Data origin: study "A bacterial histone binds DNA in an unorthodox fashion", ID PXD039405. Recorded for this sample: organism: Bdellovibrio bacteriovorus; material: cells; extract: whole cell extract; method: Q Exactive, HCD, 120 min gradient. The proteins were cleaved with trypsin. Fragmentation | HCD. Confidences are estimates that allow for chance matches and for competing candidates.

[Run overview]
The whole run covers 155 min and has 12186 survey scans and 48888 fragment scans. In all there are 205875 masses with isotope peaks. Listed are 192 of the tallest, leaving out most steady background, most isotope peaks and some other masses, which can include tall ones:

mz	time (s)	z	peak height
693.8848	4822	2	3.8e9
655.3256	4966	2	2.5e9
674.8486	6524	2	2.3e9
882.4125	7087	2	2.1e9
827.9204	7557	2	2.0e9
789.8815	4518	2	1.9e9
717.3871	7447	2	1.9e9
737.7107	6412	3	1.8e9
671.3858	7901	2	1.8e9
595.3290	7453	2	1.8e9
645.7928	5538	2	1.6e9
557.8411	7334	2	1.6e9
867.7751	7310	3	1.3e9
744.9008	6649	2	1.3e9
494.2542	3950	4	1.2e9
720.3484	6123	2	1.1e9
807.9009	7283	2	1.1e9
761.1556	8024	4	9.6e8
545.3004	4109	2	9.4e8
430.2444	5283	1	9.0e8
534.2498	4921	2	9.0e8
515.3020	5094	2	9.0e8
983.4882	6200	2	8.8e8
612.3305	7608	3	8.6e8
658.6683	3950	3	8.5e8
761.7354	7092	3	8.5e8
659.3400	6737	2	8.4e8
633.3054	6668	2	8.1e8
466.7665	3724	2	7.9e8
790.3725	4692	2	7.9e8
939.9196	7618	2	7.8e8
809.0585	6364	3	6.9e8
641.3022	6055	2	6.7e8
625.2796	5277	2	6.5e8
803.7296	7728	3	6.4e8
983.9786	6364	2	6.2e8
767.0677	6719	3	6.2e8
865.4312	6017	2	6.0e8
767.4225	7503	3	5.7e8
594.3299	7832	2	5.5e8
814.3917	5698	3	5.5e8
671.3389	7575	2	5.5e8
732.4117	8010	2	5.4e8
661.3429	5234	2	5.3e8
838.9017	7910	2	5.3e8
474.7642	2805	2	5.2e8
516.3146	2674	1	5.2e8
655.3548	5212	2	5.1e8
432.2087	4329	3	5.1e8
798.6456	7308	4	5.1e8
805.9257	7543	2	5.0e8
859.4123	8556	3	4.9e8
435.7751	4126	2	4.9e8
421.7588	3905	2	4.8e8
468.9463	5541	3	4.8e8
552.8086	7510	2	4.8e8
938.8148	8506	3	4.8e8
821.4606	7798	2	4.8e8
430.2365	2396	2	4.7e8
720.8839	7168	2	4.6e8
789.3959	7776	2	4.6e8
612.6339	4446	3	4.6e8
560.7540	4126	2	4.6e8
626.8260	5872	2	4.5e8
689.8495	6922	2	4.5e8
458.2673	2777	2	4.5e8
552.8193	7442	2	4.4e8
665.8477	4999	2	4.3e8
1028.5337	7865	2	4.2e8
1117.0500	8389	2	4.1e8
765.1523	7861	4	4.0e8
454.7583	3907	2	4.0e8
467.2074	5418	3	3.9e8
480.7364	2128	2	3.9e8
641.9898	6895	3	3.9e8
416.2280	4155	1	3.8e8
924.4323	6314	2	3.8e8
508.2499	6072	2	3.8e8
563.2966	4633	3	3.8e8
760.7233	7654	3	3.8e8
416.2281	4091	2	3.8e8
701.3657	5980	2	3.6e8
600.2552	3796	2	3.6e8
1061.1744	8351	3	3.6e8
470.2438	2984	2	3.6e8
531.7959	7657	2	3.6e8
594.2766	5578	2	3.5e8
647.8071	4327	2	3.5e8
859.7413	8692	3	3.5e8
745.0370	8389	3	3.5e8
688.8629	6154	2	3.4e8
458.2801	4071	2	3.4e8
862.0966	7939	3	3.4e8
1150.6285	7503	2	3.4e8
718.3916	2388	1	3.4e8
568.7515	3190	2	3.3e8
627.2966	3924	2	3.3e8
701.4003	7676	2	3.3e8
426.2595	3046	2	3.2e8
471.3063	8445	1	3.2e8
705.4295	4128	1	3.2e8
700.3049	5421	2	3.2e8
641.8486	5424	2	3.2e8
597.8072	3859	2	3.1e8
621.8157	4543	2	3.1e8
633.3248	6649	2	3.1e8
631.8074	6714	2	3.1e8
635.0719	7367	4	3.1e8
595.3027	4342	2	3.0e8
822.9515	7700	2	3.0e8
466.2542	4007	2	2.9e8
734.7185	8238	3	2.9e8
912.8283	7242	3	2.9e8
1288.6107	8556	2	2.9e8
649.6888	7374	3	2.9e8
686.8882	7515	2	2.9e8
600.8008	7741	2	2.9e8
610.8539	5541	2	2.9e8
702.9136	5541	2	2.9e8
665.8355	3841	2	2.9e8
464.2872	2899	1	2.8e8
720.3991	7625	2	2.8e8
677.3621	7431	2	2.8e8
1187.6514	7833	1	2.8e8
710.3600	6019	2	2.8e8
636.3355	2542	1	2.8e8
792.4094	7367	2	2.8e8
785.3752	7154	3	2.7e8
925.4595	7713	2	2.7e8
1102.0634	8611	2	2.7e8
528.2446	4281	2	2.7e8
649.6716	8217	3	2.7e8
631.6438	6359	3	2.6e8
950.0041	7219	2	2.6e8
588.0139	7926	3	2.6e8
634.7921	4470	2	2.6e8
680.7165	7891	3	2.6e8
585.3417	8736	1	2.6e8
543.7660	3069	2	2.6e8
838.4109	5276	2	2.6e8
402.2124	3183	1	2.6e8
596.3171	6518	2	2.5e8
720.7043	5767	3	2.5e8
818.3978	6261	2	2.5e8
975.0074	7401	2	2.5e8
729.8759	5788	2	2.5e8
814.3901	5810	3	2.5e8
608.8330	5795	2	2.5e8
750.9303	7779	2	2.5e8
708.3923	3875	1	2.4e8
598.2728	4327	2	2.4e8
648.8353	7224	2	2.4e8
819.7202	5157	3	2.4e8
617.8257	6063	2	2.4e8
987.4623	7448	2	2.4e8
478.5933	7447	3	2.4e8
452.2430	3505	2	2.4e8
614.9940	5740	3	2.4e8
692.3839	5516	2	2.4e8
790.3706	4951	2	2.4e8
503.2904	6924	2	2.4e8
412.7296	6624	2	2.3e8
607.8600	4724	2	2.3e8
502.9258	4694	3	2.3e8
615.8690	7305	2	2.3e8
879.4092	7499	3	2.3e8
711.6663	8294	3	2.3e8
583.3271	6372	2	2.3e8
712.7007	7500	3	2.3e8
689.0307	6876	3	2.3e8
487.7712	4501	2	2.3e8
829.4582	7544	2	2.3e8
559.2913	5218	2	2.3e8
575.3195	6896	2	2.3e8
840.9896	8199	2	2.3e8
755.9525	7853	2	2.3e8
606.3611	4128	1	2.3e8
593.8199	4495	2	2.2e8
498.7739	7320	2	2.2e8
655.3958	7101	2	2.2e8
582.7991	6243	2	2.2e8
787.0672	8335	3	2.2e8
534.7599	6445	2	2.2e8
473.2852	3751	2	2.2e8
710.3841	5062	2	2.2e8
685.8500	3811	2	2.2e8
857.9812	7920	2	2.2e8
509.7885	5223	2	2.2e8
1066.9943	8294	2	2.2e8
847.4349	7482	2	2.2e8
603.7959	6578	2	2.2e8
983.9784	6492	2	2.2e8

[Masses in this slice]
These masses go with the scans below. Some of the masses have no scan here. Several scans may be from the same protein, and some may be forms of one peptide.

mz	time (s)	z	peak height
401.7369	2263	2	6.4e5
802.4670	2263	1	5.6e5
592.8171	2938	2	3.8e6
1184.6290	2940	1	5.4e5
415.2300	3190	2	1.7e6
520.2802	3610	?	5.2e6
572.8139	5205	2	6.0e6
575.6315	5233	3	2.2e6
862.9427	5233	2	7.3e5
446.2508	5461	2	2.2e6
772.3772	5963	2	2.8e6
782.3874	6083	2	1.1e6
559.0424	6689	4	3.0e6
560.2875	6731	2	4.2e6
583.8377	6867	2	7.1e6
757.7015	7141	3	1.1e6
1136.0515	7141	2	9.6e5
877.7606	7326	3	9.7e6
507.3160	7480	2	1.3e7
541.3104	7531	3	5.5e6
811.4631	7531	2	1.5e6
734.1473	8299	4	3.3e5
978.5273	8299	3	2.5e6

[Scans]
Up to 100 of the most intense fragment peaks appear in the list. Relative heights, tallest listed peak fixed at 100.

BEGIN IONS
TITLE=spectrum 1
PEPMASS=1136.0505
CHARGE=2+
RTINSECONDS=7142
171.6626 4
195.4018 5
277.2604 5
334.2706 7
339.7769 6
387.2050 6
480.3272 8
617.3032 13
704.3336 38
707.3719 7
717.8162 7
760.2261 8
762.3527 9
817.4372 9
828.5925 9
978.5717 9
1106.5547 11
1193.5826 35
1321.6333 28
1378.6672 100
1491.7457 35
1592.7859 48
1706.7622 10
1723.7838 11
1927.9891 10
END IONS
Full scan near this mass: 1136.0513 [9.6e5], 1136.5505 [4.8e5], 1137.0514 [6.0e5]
First choice: VGLDYMTLGQSSTTLSGGEAQR
Estimated probability: 0.90
Identified fragments: y6 at 617.30, y7 at 704.33, b7-18 at 762.35, y11 at 1106.55, y12 at 1193.58, y13 at 1321.63, y14 at 1378.67, y15 at 1491.75, y16 at 1592.79

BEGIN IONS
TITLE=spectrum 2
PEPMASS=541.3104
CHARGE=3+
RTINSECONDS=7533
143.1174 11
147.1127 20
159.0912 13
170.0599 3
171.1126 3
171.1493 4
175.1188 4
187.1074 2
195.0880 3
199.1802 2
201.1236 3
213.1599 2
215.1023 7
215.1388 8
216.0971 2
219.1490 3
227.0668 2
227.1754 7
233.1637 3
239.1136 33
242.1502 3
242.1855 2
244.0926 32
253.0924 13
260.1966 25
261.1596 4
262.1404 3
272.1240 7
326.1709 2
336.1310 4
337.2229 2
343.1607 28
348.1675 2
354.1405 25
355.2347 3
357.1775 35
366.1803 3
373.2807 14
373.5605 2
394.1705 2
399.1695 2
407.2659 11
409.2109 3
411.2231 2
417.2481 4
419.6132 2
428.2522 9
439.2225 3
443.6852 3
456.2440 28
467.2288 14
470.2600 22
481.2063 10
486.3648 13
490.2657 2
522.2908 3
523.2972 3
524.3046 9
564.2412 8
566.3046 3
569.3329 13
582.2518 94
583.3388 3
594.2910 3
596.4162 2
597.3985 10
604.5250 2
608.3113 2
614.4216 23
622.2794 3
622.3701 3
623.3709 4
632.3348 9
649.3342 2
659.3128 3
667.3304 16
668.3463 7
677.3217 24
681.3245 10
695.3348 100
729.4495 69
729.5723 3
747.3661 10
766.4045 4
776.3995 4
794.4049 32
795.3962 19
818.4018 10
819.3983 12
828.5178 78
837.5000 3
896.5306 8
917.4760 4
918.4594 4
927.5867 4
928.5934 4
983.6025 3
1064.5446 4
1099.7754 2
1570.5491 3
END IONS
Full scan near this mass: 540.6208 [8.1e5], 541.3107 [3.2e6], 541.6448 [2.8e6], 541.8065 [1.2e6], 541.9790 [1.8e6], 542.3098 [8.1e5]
First choice: THDIDLVVDQLILK
Estimated probability: 0.99
Identified fragments: y1 at 147.11, int(VD-28) at 187.11, int(LI-28) at 199.18, int(LV) at 213.16, int(VD) at 215.10, int(DQ-28) at 216.10, int(LI) at 227.18, b2 at 239.11, int(QL) at 242.15, y2-18 at 242.19, int(DQ) at 244.09, int(HD) at 253.09, y2 at 260.20, b3-18 at 336.13, int(VDQ) at 343.16, b6^2 at 348.17, b3 at 354.14, int(QLI) at 355.23, int(DQL) at 357.18, y3 at 373.28, int(VDQL) at 456.24, b4 at 467.23, int(DQLI) at 470.26, int(HDID) at 481.21, y4 at 486.36, b5-18 at 564.24, b5 at 582.25, y5-17 at 597.40, y5 at 614.42, b6-18 at 677.32, b6 at 695.33, y6 at 729.45, a7 at 766.40, b7-18 at 776.40, b7 at 794.40, y7 at 828.52, y8 at 927.59, y8 iso1 at 928.59

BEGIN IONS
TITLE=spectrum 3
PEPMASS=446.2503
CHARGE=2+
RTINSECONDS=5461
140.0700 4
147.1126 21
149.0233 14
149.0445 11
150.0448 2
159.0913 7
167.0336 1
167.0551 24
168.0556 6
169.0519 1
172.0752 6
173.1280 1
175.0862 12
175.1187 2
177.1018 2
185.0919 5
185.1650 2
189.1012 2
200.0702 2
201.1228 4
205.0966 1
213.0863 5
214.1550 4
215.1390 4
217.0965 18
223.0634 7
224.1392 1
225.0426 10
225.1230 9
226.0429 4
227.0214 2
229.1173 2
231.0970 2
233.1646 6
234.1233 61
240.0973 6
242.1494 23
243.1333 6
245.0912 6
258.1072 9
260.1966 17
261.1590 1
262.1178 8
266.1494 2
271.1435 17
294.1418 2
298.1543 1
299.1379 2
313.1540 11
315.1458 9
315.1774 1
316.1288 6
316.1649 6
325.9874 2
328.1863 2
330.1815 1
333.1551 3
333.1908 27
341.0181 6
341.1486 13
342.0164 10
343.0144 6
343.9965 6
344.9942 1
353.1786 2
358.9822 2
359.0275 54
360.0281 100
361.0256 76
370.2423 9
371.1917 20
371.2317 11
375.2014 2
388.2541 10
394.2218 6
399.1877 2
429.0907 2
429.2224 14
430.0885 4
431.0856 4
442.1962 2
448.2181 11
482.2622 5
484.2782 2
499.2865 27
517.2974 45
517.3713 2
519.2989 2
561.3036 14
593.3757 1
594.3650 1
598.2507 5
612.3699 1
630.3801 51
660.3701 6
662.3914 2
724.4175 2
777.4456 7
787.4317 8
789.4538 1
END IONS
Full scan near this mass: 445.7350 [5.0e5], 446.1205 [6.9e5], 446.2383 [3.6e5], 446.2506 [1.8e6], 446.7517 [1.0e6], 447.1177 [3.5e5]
First choice: NFLEQLK
Estimated probability: 0.99
Identified fragments: y1 at 147.11, a2 at 234.12, b2-17 at 245.09, y2 at 260.20, b2 at 262.12, int(LEQ-18) at 353.18, y3-18 at 370.24, int(LEQ) at 371.19, y3-17 at 371.23, b3 at 375.20, y3 at 388.25, int(LEQL) at 484.28, y4-18 at 499.29, y4 at 517.30, y5-18 at 612.37, y5 at 630.38, y6 at 777.45

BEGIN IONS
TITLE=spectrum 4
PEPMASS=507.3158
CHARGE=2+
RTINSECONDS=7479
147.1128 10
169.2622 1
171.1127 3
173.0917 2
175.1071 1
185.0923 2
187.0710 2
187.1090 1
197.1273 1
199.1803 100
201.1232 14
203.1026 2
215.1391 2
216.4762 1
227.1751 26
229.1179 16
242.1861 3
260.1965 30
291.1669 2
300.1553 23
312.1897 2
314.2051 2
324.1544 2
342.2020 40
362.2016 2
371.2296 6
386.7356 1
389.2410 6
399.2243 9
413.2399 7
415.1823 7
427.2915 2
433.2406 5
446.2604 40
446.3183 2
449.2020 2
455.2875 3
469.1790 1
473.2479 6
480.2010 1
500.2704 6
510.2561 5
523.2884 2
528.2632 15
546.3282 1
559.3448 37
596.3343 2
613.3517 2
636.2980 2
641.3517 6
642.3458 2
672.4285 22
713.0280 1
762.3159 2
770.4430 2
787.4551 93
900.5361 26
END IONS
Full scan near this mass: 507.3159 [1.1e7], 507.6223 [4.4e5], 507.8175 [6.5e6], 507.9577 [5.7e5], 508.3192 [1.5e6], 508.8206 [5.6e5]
First choice: LLDIIGELK
Estimated probability: 0.99
Identified fragments: y1 at 147.11, int(IG) at 171.11, int(GE) at 187.07, a2 at 199.18, int(LD-28) at 201.12, b2 at 227.18, int(LD) at 229.12, y2-18 at 242.19, y2 at 260.20, int(IGE) at 300.16, a3 at 314.21, b3 at 342.20, y3-18 at 371.23, y3 at 389.24, int(DIIG) at 399.22, int(IIGE) at 413.24, a4 at 427.29, y4 at 446.26, b4 at 455.29, y5 at 559.34, y6 at 672.43, y7 at 787.46, y8 at 900.54
Probable co-eluting peptide: TTLTAAITTTLAASGK/3 at m/z 507.62, with b2 at 203.10, y3 at 291.17, y4 at 362.20, y5 at 433.24, y6 at 546.33

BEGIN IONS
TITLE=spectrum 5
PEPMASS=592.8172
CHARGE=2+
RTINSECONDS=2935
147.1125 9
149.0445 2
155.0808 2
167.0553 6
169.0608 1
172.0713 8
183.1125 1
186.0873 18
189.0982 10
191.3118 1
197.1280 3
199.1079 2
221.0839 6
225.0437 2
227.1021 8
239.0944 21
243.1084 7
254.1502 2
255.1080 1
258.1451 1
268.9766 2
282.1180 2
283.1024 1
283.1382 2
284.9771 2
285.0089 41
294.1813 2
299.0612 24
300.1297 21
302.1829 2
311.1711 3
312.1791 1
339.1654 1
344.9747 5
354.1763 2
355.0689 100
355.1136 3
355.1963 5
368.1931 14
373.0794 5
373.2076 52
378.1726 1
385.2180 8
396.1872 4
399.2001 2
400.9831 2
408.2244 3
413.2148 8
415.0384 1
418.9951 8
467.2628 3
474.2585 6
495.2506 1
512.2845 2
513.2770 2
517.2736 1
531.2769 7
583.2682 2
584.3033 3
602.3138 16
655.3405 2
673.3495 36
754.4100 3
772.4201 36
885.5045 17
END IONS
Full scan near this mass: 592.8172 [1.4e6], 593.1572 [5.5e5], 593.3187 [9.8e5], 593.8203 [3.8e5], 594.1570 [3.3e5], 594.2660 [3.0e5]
First choice: GGGQIVAAGTPEK
Estimated probability: 0.99
Identified fragments: y1 at 147.11, b3 at 172.07, int(GQ) at 186.09, int(TP) at 199.11, int(PE) at 227.10, int(GGQ) at 243.11, y2-18 at 258.15, b4-18 at 282.12, b4-17 at 283.10, b4 at 300.13, y3-18 at 355.20, y3 at 373.21, a5 at 385.22, b5-17 at 396.19, b5 at 413.21, y4 at 474.26, b6-17 at 495.25, b6 at 512.28, y5 at 531.28, p-17^2 at 584.30, y6 at 602.31, y7-18 at 655.34, y7 at 673.35, y8-18 at 754.41, y8 at 772.42, y9 at 885.50

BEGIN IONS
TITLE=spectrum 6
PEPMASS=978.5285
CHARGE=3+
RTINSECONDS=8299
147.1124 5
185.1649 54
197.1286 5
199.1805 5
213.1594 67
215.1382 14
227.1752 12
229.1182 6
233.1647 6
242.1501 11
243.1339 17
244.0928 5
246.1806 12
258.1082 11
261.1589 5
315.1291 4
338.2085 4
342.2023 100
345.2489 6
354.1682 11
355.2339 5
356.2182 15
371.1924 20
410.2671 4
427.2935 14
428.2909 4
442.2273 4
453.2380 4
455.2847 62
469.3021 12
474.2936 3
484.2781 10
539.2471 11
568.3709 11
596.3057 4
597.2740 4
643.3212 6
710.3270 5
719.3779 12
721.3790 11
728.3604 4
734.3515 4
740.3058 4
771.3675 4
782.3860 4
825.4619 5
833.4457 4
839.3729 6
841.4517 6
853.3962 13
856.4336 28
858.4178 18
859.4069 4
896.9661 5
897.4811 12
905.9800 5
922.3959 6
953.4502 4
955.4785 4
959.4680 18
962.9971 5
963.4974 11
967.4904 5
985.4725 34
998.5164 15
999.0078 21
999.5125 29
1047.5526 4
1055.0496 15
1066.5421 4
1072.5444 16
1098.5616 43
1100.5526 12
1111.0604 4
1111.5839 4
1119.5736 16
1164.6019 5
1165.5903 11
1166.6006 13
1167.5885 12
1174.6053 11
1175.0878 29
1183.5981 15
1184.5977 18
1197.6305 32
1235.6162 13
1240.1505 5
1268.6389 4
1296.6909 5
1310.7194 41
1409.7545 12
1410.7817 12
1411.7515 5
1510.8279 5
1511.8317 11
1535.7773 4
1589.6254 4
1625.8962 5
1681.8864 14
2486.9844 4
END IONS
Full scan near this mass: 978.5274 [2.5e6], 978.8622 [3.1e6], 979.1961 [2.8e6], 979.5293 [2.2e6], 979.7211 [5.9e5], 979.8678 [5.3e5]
First choice: LVELIQELADQGNTVLVIEHNMEVVK
Estimated probability: 0.99
Identified fragments: y1 at 147.11, a2 at 185.16, int(LI-28) at 199.18, b2 at 213.16, int(EL-28) at 215.14, int(LI) at 227.18, int(VE) at 229.12, int(IQ) at 242.15, int(EL) at 243.13, int(DQ) at 244.09, y2 at 246.18, int(QE) at 258.11, int(ADQ) at 315.13, int(ELI-18) at 338.21, b3 at 342.20, y3 at 345.25, int(LIQ) at 355.23, int(ELI) at 356.22, int(IQE) at 371.19, a4 at 427.29, int(QELA) at 442.23, b4 at 455.28, y4 at 474.29, int(ELIQ) at 484.28, b5 at 568.37, y6 at 719.38, b7 at 825.46, y15^2 at 841.45, y7 at 856.43, y16-17^2 at 896.97, y17^2 at 963.00, y17^2 iso1 at 963.50, y8 at 985.47, y18^2 at 998.52, y19^2 at 1055.05, y9 at 1098.56, y20-17^2 at 1111.06, y20^2 at 1119.57, y21-18^2 at 1174.61, y21-17^2 at 1175.09, y21^2 at 1183.60, y10 at 1197.63, y22^2 at 1240.15, y23^2 at 1296.69, y11 at 1310.72, y13 at 1510.83, y15 at 1681.89

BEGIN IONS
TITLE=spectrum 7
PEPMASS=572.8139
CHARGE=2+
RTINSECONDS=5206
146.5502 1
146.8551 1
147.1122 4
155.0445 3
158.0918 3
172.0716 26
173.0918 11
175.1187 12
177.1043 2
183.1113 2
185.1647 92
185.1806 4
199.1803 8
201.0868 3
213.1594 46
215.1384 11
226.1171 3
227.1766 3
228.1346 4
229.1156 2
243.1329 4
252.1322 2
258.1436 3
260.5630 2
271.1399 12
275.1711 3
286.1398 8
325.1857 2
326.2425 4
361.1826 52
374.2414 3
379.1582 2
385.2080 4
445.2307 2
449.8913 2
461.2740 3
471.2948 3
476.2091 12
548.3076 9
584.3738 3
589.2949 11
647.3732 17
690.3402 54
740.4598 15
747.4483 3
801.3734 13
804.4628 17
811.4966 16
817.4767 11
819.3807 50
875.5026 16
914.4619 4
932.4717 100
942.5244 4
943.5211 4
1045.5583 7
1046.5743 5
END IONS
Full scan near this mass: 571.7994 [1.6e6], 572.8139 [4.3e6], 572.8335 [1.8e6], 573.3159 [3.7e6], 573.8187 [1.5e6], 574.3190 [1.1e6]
First choice: VIIETLDGER
Estimated probability: 0.99
Identified fragments: y1-17 at 158.09, y1 at 175.12, a2 at 185.16, int(II-28) at 199.18, b2 at 213.16, int(TL) at 215.14, int(II) at 227.18, int(LD) at 229.12, int(IE) at 243.13, int(LDG) at 286.14, b3 at 326.24, y3 at 361.18, y4 at 476.21, y5 at 589.29, y6 at 690.34, y7-18 at 801.37, y7 at 819.38, y8-18 at 914.46, y8 at 932.47, y9 at 1045.56
Probable co-eluting peptide: VLDGIVSSVQK/2 at m/z 572.83, with y1 at 147.11, y2 at 275.17, y3 at 374.24, b4 at 385.21, y4 at 461.27, y6 at 647.37, y8 at 817.48

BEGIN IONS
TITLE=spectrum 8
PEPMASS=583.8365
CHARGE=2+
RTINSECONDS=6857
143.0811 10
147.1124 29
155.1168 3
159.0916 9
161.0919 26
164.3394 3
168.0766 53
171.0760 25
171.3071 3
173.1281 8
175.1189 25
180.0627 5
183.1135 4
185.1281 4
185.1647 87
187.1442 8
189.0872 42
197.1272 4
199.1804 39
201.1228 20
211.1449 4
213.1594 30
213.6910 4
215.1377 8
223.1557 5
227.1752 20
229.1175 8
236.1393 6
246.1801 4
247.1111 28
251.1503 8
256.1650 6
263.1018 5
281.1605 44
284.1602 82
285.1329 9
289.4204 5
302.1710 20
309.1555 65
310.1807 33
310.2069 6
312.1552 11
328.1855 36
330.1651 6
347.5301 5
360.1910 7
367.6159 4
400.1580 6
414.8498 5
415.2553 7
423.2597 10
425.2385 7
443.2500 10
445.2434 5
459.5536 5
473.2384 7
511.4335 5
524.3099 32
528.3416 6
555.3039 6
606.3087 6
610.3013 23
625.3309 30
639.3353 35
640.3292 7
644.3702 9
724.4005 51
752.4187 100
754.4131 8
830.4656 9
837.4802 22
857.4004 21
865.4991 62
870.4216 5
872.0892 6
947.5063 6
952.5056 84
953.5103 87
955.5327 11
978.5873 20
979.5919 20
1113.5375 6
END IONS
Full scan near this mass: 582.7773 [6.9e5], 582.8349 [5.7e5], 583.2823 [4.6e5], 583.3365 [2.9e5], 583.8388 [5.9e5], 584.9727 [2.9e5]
First choice: STLIIDTLYK
Estimated probability: 0.99
Identified fragments: y1 at 147.11, a2 at 161.09, b2-18 at 171.08, b2 at 189.09, b3-18 at 284.16, b3 at 302.17, int(IDT-18) at 312.16, int(IDT) at 330.17, b4 at 415.26, y3 at 423.26, int(IIDT) at 443.25, y4 at 524.31, b5 at 528.34, y5 at 639.34, y6 at 752.42, y7 at 865.50, y8 at 978.59, y8 iso1 at 979.59
Probable co-eluting peptide: LVDIVTFTTR/2 at m/z 582.84, with y1 at 175.12, b2 at 213.16, b3 at 328.19, y5 at 625.33, y6 at 724.40, y7 at 837.48, y8 at 952.51

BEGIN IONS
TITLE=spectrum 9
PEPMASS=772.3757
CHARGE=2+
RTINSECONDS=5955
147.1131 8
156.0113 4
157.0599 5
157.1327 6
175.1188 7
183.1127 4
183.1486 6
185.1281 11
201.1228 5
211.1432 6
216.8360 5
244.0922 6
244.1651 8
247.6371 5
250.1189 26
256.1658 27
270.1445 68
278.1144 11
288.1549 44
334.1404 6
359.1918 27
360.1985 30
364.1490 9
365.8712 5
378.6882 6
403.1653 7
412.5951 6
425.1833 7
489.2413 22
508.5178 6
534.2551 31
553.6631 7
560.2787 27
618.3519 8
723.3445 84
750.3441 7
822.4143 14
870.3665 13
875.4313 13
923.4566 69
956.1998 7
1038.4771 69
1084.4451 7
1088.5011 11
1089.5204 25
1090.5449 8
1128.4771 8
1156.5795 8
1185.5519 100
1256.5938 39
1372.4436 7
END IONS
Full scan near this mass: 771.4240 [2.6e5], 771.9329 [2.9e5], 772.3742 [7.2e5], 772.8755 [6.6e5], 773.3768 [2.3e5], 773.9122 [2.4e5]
First choice: SSLAFDTVYAEGQR
Estimated probability: 0.99
Identified fragments: b2-18 at 157.06, int(LA-28) at 157.13, y1 at 175.12, int(SL-18) at 183.11, int(LA) at 185.13, int(SL) at 201.12, b3-18 at 270.14, b3 at 288.15, int(AFD) at 334.14, b4 at 359.19, y3 at 360.20, int(FDT) at 364.15, y4 at 489.24, y5 at 560.28, y6 at 723.34, y7 at 822.41, y8 at 923.46, y9 at 1038.48, y10 at 1185.55, y11 at 1256.59

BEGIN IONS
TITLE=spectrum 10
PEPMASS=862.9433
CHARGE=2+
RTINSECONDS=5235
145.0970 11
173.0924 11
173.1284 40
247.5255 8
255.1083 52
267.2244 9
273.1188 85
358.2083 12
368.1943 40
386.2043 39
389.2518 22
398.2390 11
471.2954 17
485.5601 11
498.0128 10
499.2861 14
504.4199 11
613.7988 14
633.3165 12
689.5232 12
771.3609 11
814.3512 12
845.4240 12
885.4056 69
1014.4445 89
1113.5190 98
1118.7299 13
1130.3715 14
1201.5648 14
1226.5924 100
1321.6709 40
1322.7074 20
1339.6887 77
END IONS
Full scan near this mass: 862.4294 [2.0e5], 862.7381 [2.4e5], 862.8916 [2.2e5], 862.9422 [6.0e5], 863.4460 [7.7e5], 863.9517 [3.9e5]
First choice: GNTILLVEHDEDTIR
Estimated probability: 0.99
Identified fragments: b3-18 at 255.11, b3 at 273.12, a4 at 358.21, b4-18 at 368.19, b4 at 386.20, y3 at 389.25, a5 at 471.30, b5 at 499.29, y10^2 at 613.80, y5 at 633.32, y7 at 885.41, y8 at 1014.44, y9 at 1113.52, y10 at 1226.59, y11-18 at 1321.67, y11 at 1339.69

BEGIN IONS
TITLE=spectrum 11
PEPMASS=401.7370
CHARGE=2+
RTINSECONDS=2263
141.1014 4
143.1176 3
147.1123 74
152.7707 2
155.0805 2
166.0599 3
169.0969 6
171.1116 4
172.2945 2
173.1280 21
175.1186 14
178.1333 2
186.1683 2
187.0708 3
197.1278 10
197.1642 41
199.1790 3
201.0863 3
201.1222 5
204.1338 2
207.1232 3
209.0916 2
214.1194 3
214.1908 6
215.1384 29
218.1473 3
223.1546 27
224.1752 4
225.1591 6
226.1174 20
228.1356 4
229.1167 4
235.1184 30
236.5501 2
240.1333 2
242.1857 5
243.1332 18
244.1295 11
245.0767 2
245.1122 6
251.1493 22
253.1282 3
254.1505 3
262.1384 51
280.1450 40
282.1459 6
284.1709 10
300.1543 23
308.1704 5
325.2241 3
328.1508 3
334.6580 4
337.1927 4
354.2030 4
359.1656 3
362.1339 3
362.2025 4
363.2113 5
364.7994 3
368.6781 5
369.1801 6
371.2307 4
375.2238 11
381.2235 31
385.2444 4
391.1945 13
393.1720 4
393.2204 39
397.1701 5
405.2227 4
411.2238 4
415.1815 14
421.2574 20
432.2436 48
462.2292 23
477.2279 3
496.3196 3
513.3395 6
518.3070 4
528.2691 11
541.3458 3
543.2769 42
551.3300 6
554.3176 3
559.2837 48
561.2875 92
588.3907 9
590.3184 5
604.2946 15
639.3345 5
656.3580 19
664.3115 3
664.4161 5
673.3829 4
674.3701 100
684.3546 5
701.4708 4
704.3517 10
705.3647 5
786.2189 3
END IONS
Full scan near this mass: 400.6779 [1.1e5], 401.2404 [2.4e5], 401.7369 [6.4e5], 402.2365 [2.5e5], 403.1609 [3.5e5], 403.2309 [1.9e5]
First choice: KIEGLDK
Estimated probability: 0.99
Identified fragments: int(GL-28) at 143.12, y1 at 147.11, int(GL) at 171.11, int(EG) at 187.07, int(LD-28) at 201.12, a2 at 214.19, int(IE-28) at 215.14, b2-18 at 224.18, b2-17 at 225.16, int(LD) at 229.12, b2 at 242.19, int(IE) at 243.13, y2-18 at 244.13, y2-17 at 245.11, y2 at 262.14, int(IEG-18) at 282.15, int(IEG) at 300.15, b3-17 at 354.20, b3 at 371.23, y3 at 375.22, p-17^2 at 393.22, b4-17 at 411.22, int(EGLD) at 415.18, y4 at 432.24, y5-18 at 543.28, y5 at 561.29, b6-17 at 639.33, b6 at 656.36, y6 at 674.37

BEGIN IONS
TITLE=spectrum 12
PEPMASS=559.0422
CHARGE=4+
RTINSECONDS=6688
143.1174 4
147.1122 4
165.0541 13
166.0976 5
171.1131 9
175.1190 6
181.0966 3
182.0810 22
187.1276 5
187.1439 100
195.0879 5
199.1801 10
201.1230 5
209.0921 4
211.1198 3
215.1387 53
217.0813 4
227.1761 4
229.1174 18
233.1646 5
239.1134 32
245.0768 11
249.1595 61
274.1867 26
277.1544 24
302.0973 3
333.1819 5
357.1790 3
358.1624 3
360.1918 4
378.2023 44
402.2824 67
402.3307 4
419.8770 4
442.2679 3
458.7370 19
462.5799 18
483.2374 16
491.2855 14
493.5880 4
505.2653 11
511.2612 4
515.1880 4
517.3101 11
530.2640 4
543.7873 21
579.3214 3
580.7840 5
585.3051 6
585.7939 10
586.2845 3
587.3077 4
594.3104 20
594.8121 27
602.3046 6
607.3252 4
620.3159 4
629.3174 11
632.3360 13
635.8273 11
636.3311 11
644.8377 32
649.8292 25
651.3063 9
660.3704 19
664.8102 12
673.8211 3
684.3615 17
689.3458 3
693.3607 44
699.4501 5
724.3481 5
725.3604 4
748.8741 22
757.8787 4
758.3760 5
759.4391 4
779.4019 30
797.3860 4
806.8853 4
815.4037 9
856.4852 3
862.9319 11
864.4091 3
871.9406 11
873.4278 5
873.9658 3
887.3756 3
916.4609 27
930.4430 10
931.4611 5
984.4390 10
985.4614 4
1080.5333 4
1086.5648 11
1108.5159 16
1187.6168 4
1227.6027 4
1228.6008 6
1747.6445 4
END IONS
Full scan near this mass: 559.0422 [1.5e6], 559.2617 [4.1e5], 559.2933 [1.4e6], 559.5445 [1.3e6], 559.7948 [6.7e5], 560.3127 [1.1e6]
First choice: TLYILDEPTTGLHFDDVRK
Estimated probability: 0.99
Identified fragments: int(GL-28) at 143.12, y1 at 147.11, int(GL) at 171.11, a2 at 187.14, int(IL-28) at 199.18, int(LD-28) at 201.12, b2 at 215.14, int(DE-28) at 217.08, int(IL) at 227.18, int(LD) at 229.12, int(DE) at 245.08, int(LY-28) at 249.16, int(LY) at 277.15, int(PTTG) at 357.18, int(LDE) at 358.16, b3-18 at 360.19, b3 at 378.20, y3 at 402.28, y7^2 at 458.74, y12^3 at 462.58, b4 at 491.29, int(YILD) at 505.27, int(HFDD) at 515.19, y4 at 517.31, y9^2 at 543.79, y10-18^2 at 585.31, y10-17^2 at 585.79, y10^2 at 594.31, y10^2 iso1 at 594.81, y5 at 632.34, y11-18^2 at 635.83, y11-17^2 at 636.33, y11^2 at 644.84, y12-18^2 at 684.36, y12^2 at 693.36, y13-18^2 at 748.87, y13^2 at 757.88, y13^2 iso1 at 758.38, y6 at 779.40, y14-17^2 at 806.89, y14^2 at 815.40, y15-18^2 at 862.93, y15^2 at 871.94, y7 at 916.46, y9 at 1086.56, y10 at 1187.62

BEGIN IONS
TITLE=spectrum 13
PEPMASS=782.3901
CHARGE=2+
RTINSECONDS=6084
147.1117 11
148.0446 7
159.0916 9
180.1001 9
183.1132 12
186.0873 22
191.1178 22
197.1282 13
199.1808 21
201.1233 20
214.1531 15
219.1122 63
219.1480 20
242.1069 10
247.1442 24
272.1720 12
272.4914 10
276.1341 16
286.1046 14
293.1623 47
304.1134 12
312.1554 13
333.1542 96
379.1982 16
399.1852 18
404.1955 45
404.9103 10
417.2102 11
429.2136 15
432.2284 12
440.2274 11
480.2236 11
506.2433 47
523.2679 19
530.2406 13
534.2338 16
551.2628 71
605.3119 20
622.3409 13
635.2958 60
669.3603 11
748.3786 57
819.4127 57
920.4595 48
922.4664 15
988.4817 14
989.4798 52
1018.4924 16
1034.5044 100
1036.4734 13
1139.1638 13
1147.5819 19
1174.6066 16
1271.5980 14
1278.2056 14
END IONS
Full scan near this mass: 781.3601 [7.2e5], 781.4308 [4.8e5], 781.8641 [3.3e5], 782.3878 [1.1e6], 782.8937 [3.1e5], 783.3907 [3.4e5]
First choice: LSESINTALSMANGR
Estimated probability: 0.50
Not ruled out: LSESINTAISMANGR - 0.50
Identified fragments, taking the likeliest candidate: b2-18 at 183.11, b2 at 201.12, int(SES-18) at 286.10, int(SES) at 304.11, b3-18 at 312.16, b4-18 at 399.19, y6 at 635.30, y7 at 748.38, y8 at 819.41, y9 at 920.46, y10 at 1034.50, b11 at 1147.58

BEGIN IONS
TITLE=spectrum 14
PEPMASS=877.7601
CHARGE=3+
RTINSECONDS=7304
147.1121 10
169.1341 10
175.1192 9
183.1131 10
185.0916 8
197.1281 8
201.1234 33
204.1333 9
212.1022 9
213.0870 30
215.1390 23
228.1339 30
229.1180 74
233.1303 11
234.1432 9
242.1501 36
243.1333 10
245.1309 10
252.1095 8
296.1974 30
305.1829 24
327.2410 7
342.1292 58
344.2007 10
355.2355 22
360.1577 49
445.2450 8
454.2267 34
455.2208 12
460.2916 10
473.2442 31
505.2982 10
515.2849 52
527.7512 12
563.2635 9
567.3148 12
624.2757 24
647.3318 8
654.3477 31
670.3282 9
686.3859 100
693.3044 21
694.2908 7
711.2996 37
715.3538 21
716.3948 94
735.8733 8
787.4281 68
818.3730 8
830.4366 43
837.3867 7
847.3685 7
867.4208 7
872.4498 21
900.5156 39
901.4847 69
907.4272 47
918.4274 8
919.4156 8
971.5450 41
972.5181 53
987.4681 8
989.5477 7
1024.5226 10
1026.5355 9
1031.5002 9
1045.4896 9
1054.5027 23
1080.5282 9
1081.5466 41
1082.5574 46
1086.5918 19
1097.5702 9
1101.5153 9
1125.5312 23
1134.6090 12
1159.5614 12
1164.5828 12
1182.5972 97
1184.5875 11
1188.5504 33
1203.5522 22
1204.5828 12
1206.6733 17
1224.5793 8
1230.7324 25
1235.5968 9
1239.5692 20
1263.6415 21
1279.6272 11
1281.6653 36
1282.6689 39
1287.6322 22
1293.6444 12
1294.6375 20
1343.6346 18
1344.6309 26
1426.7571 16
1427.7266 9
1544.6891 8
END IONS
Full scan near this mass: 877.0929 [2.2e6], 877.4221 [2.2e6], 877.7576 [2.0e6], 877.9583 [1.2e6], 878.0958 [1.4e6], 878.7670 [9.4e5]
First choice: AGVLGGEMMAQGTPDELAANPNSLTGK at M+2
Estimated probability: 0.99
Identified fragments: y1 at 147.11, y4-17^2 at 201.12, y2 at 204.13, b3 at 228.13, y3 at 305.18, y5 at 505.30, b8 at 715.35, y7 at 716.39, y8 at 830.44, y9 at 901.48, y10 at 972.52, b11 at 1045.49, b13 at 1203.55, y26^2 at 1279.63, b16 at 1544.69

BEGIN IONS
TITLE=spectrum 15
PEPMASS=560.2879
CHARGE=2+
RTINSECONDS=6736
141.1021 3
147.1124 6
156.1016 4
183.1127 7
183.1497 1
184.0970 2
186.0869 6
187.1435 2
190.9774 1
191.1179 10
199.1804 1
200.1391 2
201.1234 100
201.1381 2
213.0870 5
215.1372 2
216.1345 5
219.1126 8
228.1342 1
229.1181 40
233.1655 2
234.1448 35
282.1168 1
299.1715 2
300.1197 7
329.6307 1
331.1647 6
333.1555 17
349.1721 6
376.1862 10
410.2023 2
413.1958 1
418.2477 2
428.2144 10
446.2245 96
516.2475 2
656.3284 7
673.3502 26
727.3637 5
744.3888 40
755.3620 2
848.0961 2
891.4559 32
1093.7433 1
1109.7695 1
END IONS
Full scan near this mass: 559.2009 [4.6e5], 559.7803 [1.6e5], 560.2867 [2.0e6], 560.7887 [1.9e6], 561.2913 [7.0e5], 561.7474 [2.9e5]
First choice: DLFANLPDSK
Estimated probability: 0.99
Identified fragments: y1 at 147.11, int(AN) at 186.09, int(FA-28) at 191.12, int(NL-28) at 200.14, a2 at 201.12, int(PD) at 213.09, y2-18 at 216.13, int(FA) at 219.11, int(NL) at 228.13, b2 at 229.12, y2 at 234.14, int(ANL) at 299.17, int(PDS) at 300.12, y3-18 at 331.16, int(FAN) at 333.16, y3 at 349.17, b3 at 376.19, y4-18 at 428.21, y4 at 446.22, y6 at 673.35, y7-17 at 727.36, y7 at 744.39, y8 at 891.46

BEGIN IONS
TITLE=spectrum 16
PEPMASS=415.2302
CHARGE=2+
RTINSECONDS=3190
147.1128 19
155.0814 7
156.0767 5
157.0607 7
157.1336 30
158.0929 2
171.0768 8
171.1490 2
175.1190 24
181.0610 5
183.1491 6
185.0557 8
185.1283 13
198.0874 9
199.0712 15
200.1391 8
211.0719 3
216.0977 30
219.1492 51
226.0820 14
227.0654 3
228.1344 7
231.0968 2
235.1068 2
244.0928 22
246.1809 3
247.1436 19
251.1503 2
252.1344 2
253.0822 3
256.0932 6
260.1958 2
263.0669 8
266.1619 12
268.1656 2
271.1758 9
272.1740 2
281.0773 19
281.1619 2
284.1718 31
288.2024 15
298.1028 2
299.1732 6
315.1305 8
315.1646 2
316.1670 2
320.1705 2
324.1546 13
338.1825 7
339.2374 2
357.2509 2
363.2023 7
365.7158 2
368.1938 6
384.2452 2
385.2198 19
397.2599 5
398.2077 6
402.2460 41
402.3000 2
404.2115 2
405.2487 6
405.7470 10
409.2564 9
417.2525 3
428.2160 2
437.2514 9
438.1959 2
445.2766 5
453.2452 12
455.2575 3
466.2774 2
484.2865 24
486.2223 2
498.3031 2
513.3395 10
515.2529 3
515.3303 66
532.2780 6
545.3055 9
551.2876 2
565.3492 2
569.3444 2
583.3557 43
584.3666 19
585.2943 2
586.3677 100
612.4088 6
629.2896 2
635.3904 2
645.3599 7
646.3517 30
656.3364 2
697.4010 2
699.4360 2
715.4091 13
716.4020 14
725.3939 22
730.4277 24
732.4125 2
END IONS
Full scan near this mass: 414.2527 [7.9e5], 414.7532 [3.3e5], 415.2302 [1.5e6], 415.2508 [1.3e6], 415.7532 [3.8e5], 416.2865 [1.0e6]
First choice: NEALNIR
Estimated probability: 0.99
Identified fragments: y1-17 at 158.09, y1 at 175.12, a2 at 216.10, b2-18 at 226.08, b2-17 at 227.07, b2 at 244.09, y2-17 at 271.18, y2 at 288.20, b3-17 at 298.10, int(ALN) at 299.17, b3 at 315.13, y3-17 at 385.22, y3 at 402.25, b4 at 428.22, y4-17 at 498.30, y4 at 515.33, y5-17 at 569.34, y5 at 586.37, y6-18 at 697.40, y6 at 715.41

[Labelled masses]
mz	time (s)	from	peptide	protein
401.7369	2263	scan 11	KIEGLDK	UvrABC system protein A (A0A1Z3N784)
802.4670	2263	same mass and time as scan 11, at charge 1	KIEGLDK	UvrABC system protein A (A0A1Z3N784)
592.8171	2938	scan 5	GGGQIVAAGTPEK	UvrABC system protein A (A0A1Z3N784)
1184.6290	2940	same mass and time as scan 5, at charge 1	GGGQIVAAGTPEK	UvrABC system protein A (A0A1Z3N784)
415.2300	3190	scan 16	NEALNIR	UvrABC system protein A (A0A1Z3N784)
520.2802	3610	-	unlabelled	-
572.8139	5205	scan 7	VIIETLDGER	UvrABC system protein A (A0A1Z3N784)
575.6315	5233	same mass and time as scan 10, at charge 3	GNTILLVEHDEDTIR	UvrABC system protein A (A0A1Z3N784)
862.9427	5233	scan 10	GNTILLVEHDEDTIR	UvrABC system protein A (A0A1Z3N784)
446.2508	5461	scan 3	NFLEQLK	UvrABC system protein A (A0A1Z3N784)
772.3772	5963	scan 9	SSLAFDTVYAEGQR	UvrABC system protein A (A0A1Z3N784)
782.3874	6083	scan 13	LSESINTALSMANGR (I or L uncertain)	UvrABC system protein A (A0A1Z3N784)
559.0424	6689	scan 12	TLYILDEPTTGLHFDDVRK	UvrABC system protein A (A0A1Z3N784)
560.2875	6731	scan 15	DLFANLPDSK	UvrABC system protein A (A0A1Z3N784)
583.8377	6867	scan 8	STLIIDTLYK	UvrABC system protein A (A0A1Z3N784)
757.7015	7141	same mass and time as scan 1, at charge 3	VGLDYMTLGQSSTTLSGGEAQR	UvrABC system protein A (A0A1Z3N784)
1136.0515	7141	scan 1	VGLDYMTLGQSSTTLSGGEAQR	UvrABC system protein A (A0A1Z3N784)
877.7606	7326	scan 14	AGVLGGEMMAQGTPDELAANPNSLTGK at M+2	UvrABC system protein A (A0A1Z3N784)
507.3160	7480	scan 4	LLDIIGELK	UvrABC system protein A (A0A1Z3N784)
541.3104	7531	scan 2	THDIDLVVDQLILK	UvrABC system protein A (A0A1Z3N784)
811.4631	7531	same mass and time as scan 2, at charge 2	THDIDLVVDQLILK	UvrABC system protein A (A0A1Z3N784)
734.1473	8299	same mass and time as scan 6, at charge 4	LVELIQELADQGNTVLVIEHNMEVVK	UvrABC system protein A (A0A1Z3N784)
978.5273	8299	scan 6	LVELIQELADQGNTVLVIEHNMEVVK	UvrABC system protein A (A0A1Z3N784)

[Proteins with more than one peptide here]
- Scans 1, 2, 3, 4, 5, 6, 7, 8, 9, 10, 11, 12, 13, 14, 15 and 16: 16 peptides of UvrABC system protein A (B9G79_07030, A0A1Z3N784). These scans cover residues 42-55, 67-73, 201-214, 221-245, 343-349, 454-462, 465-479, 491-517, 573-582, 600-606, 638-647, 741-762, 777-821 and 836-848 of its 866 residues.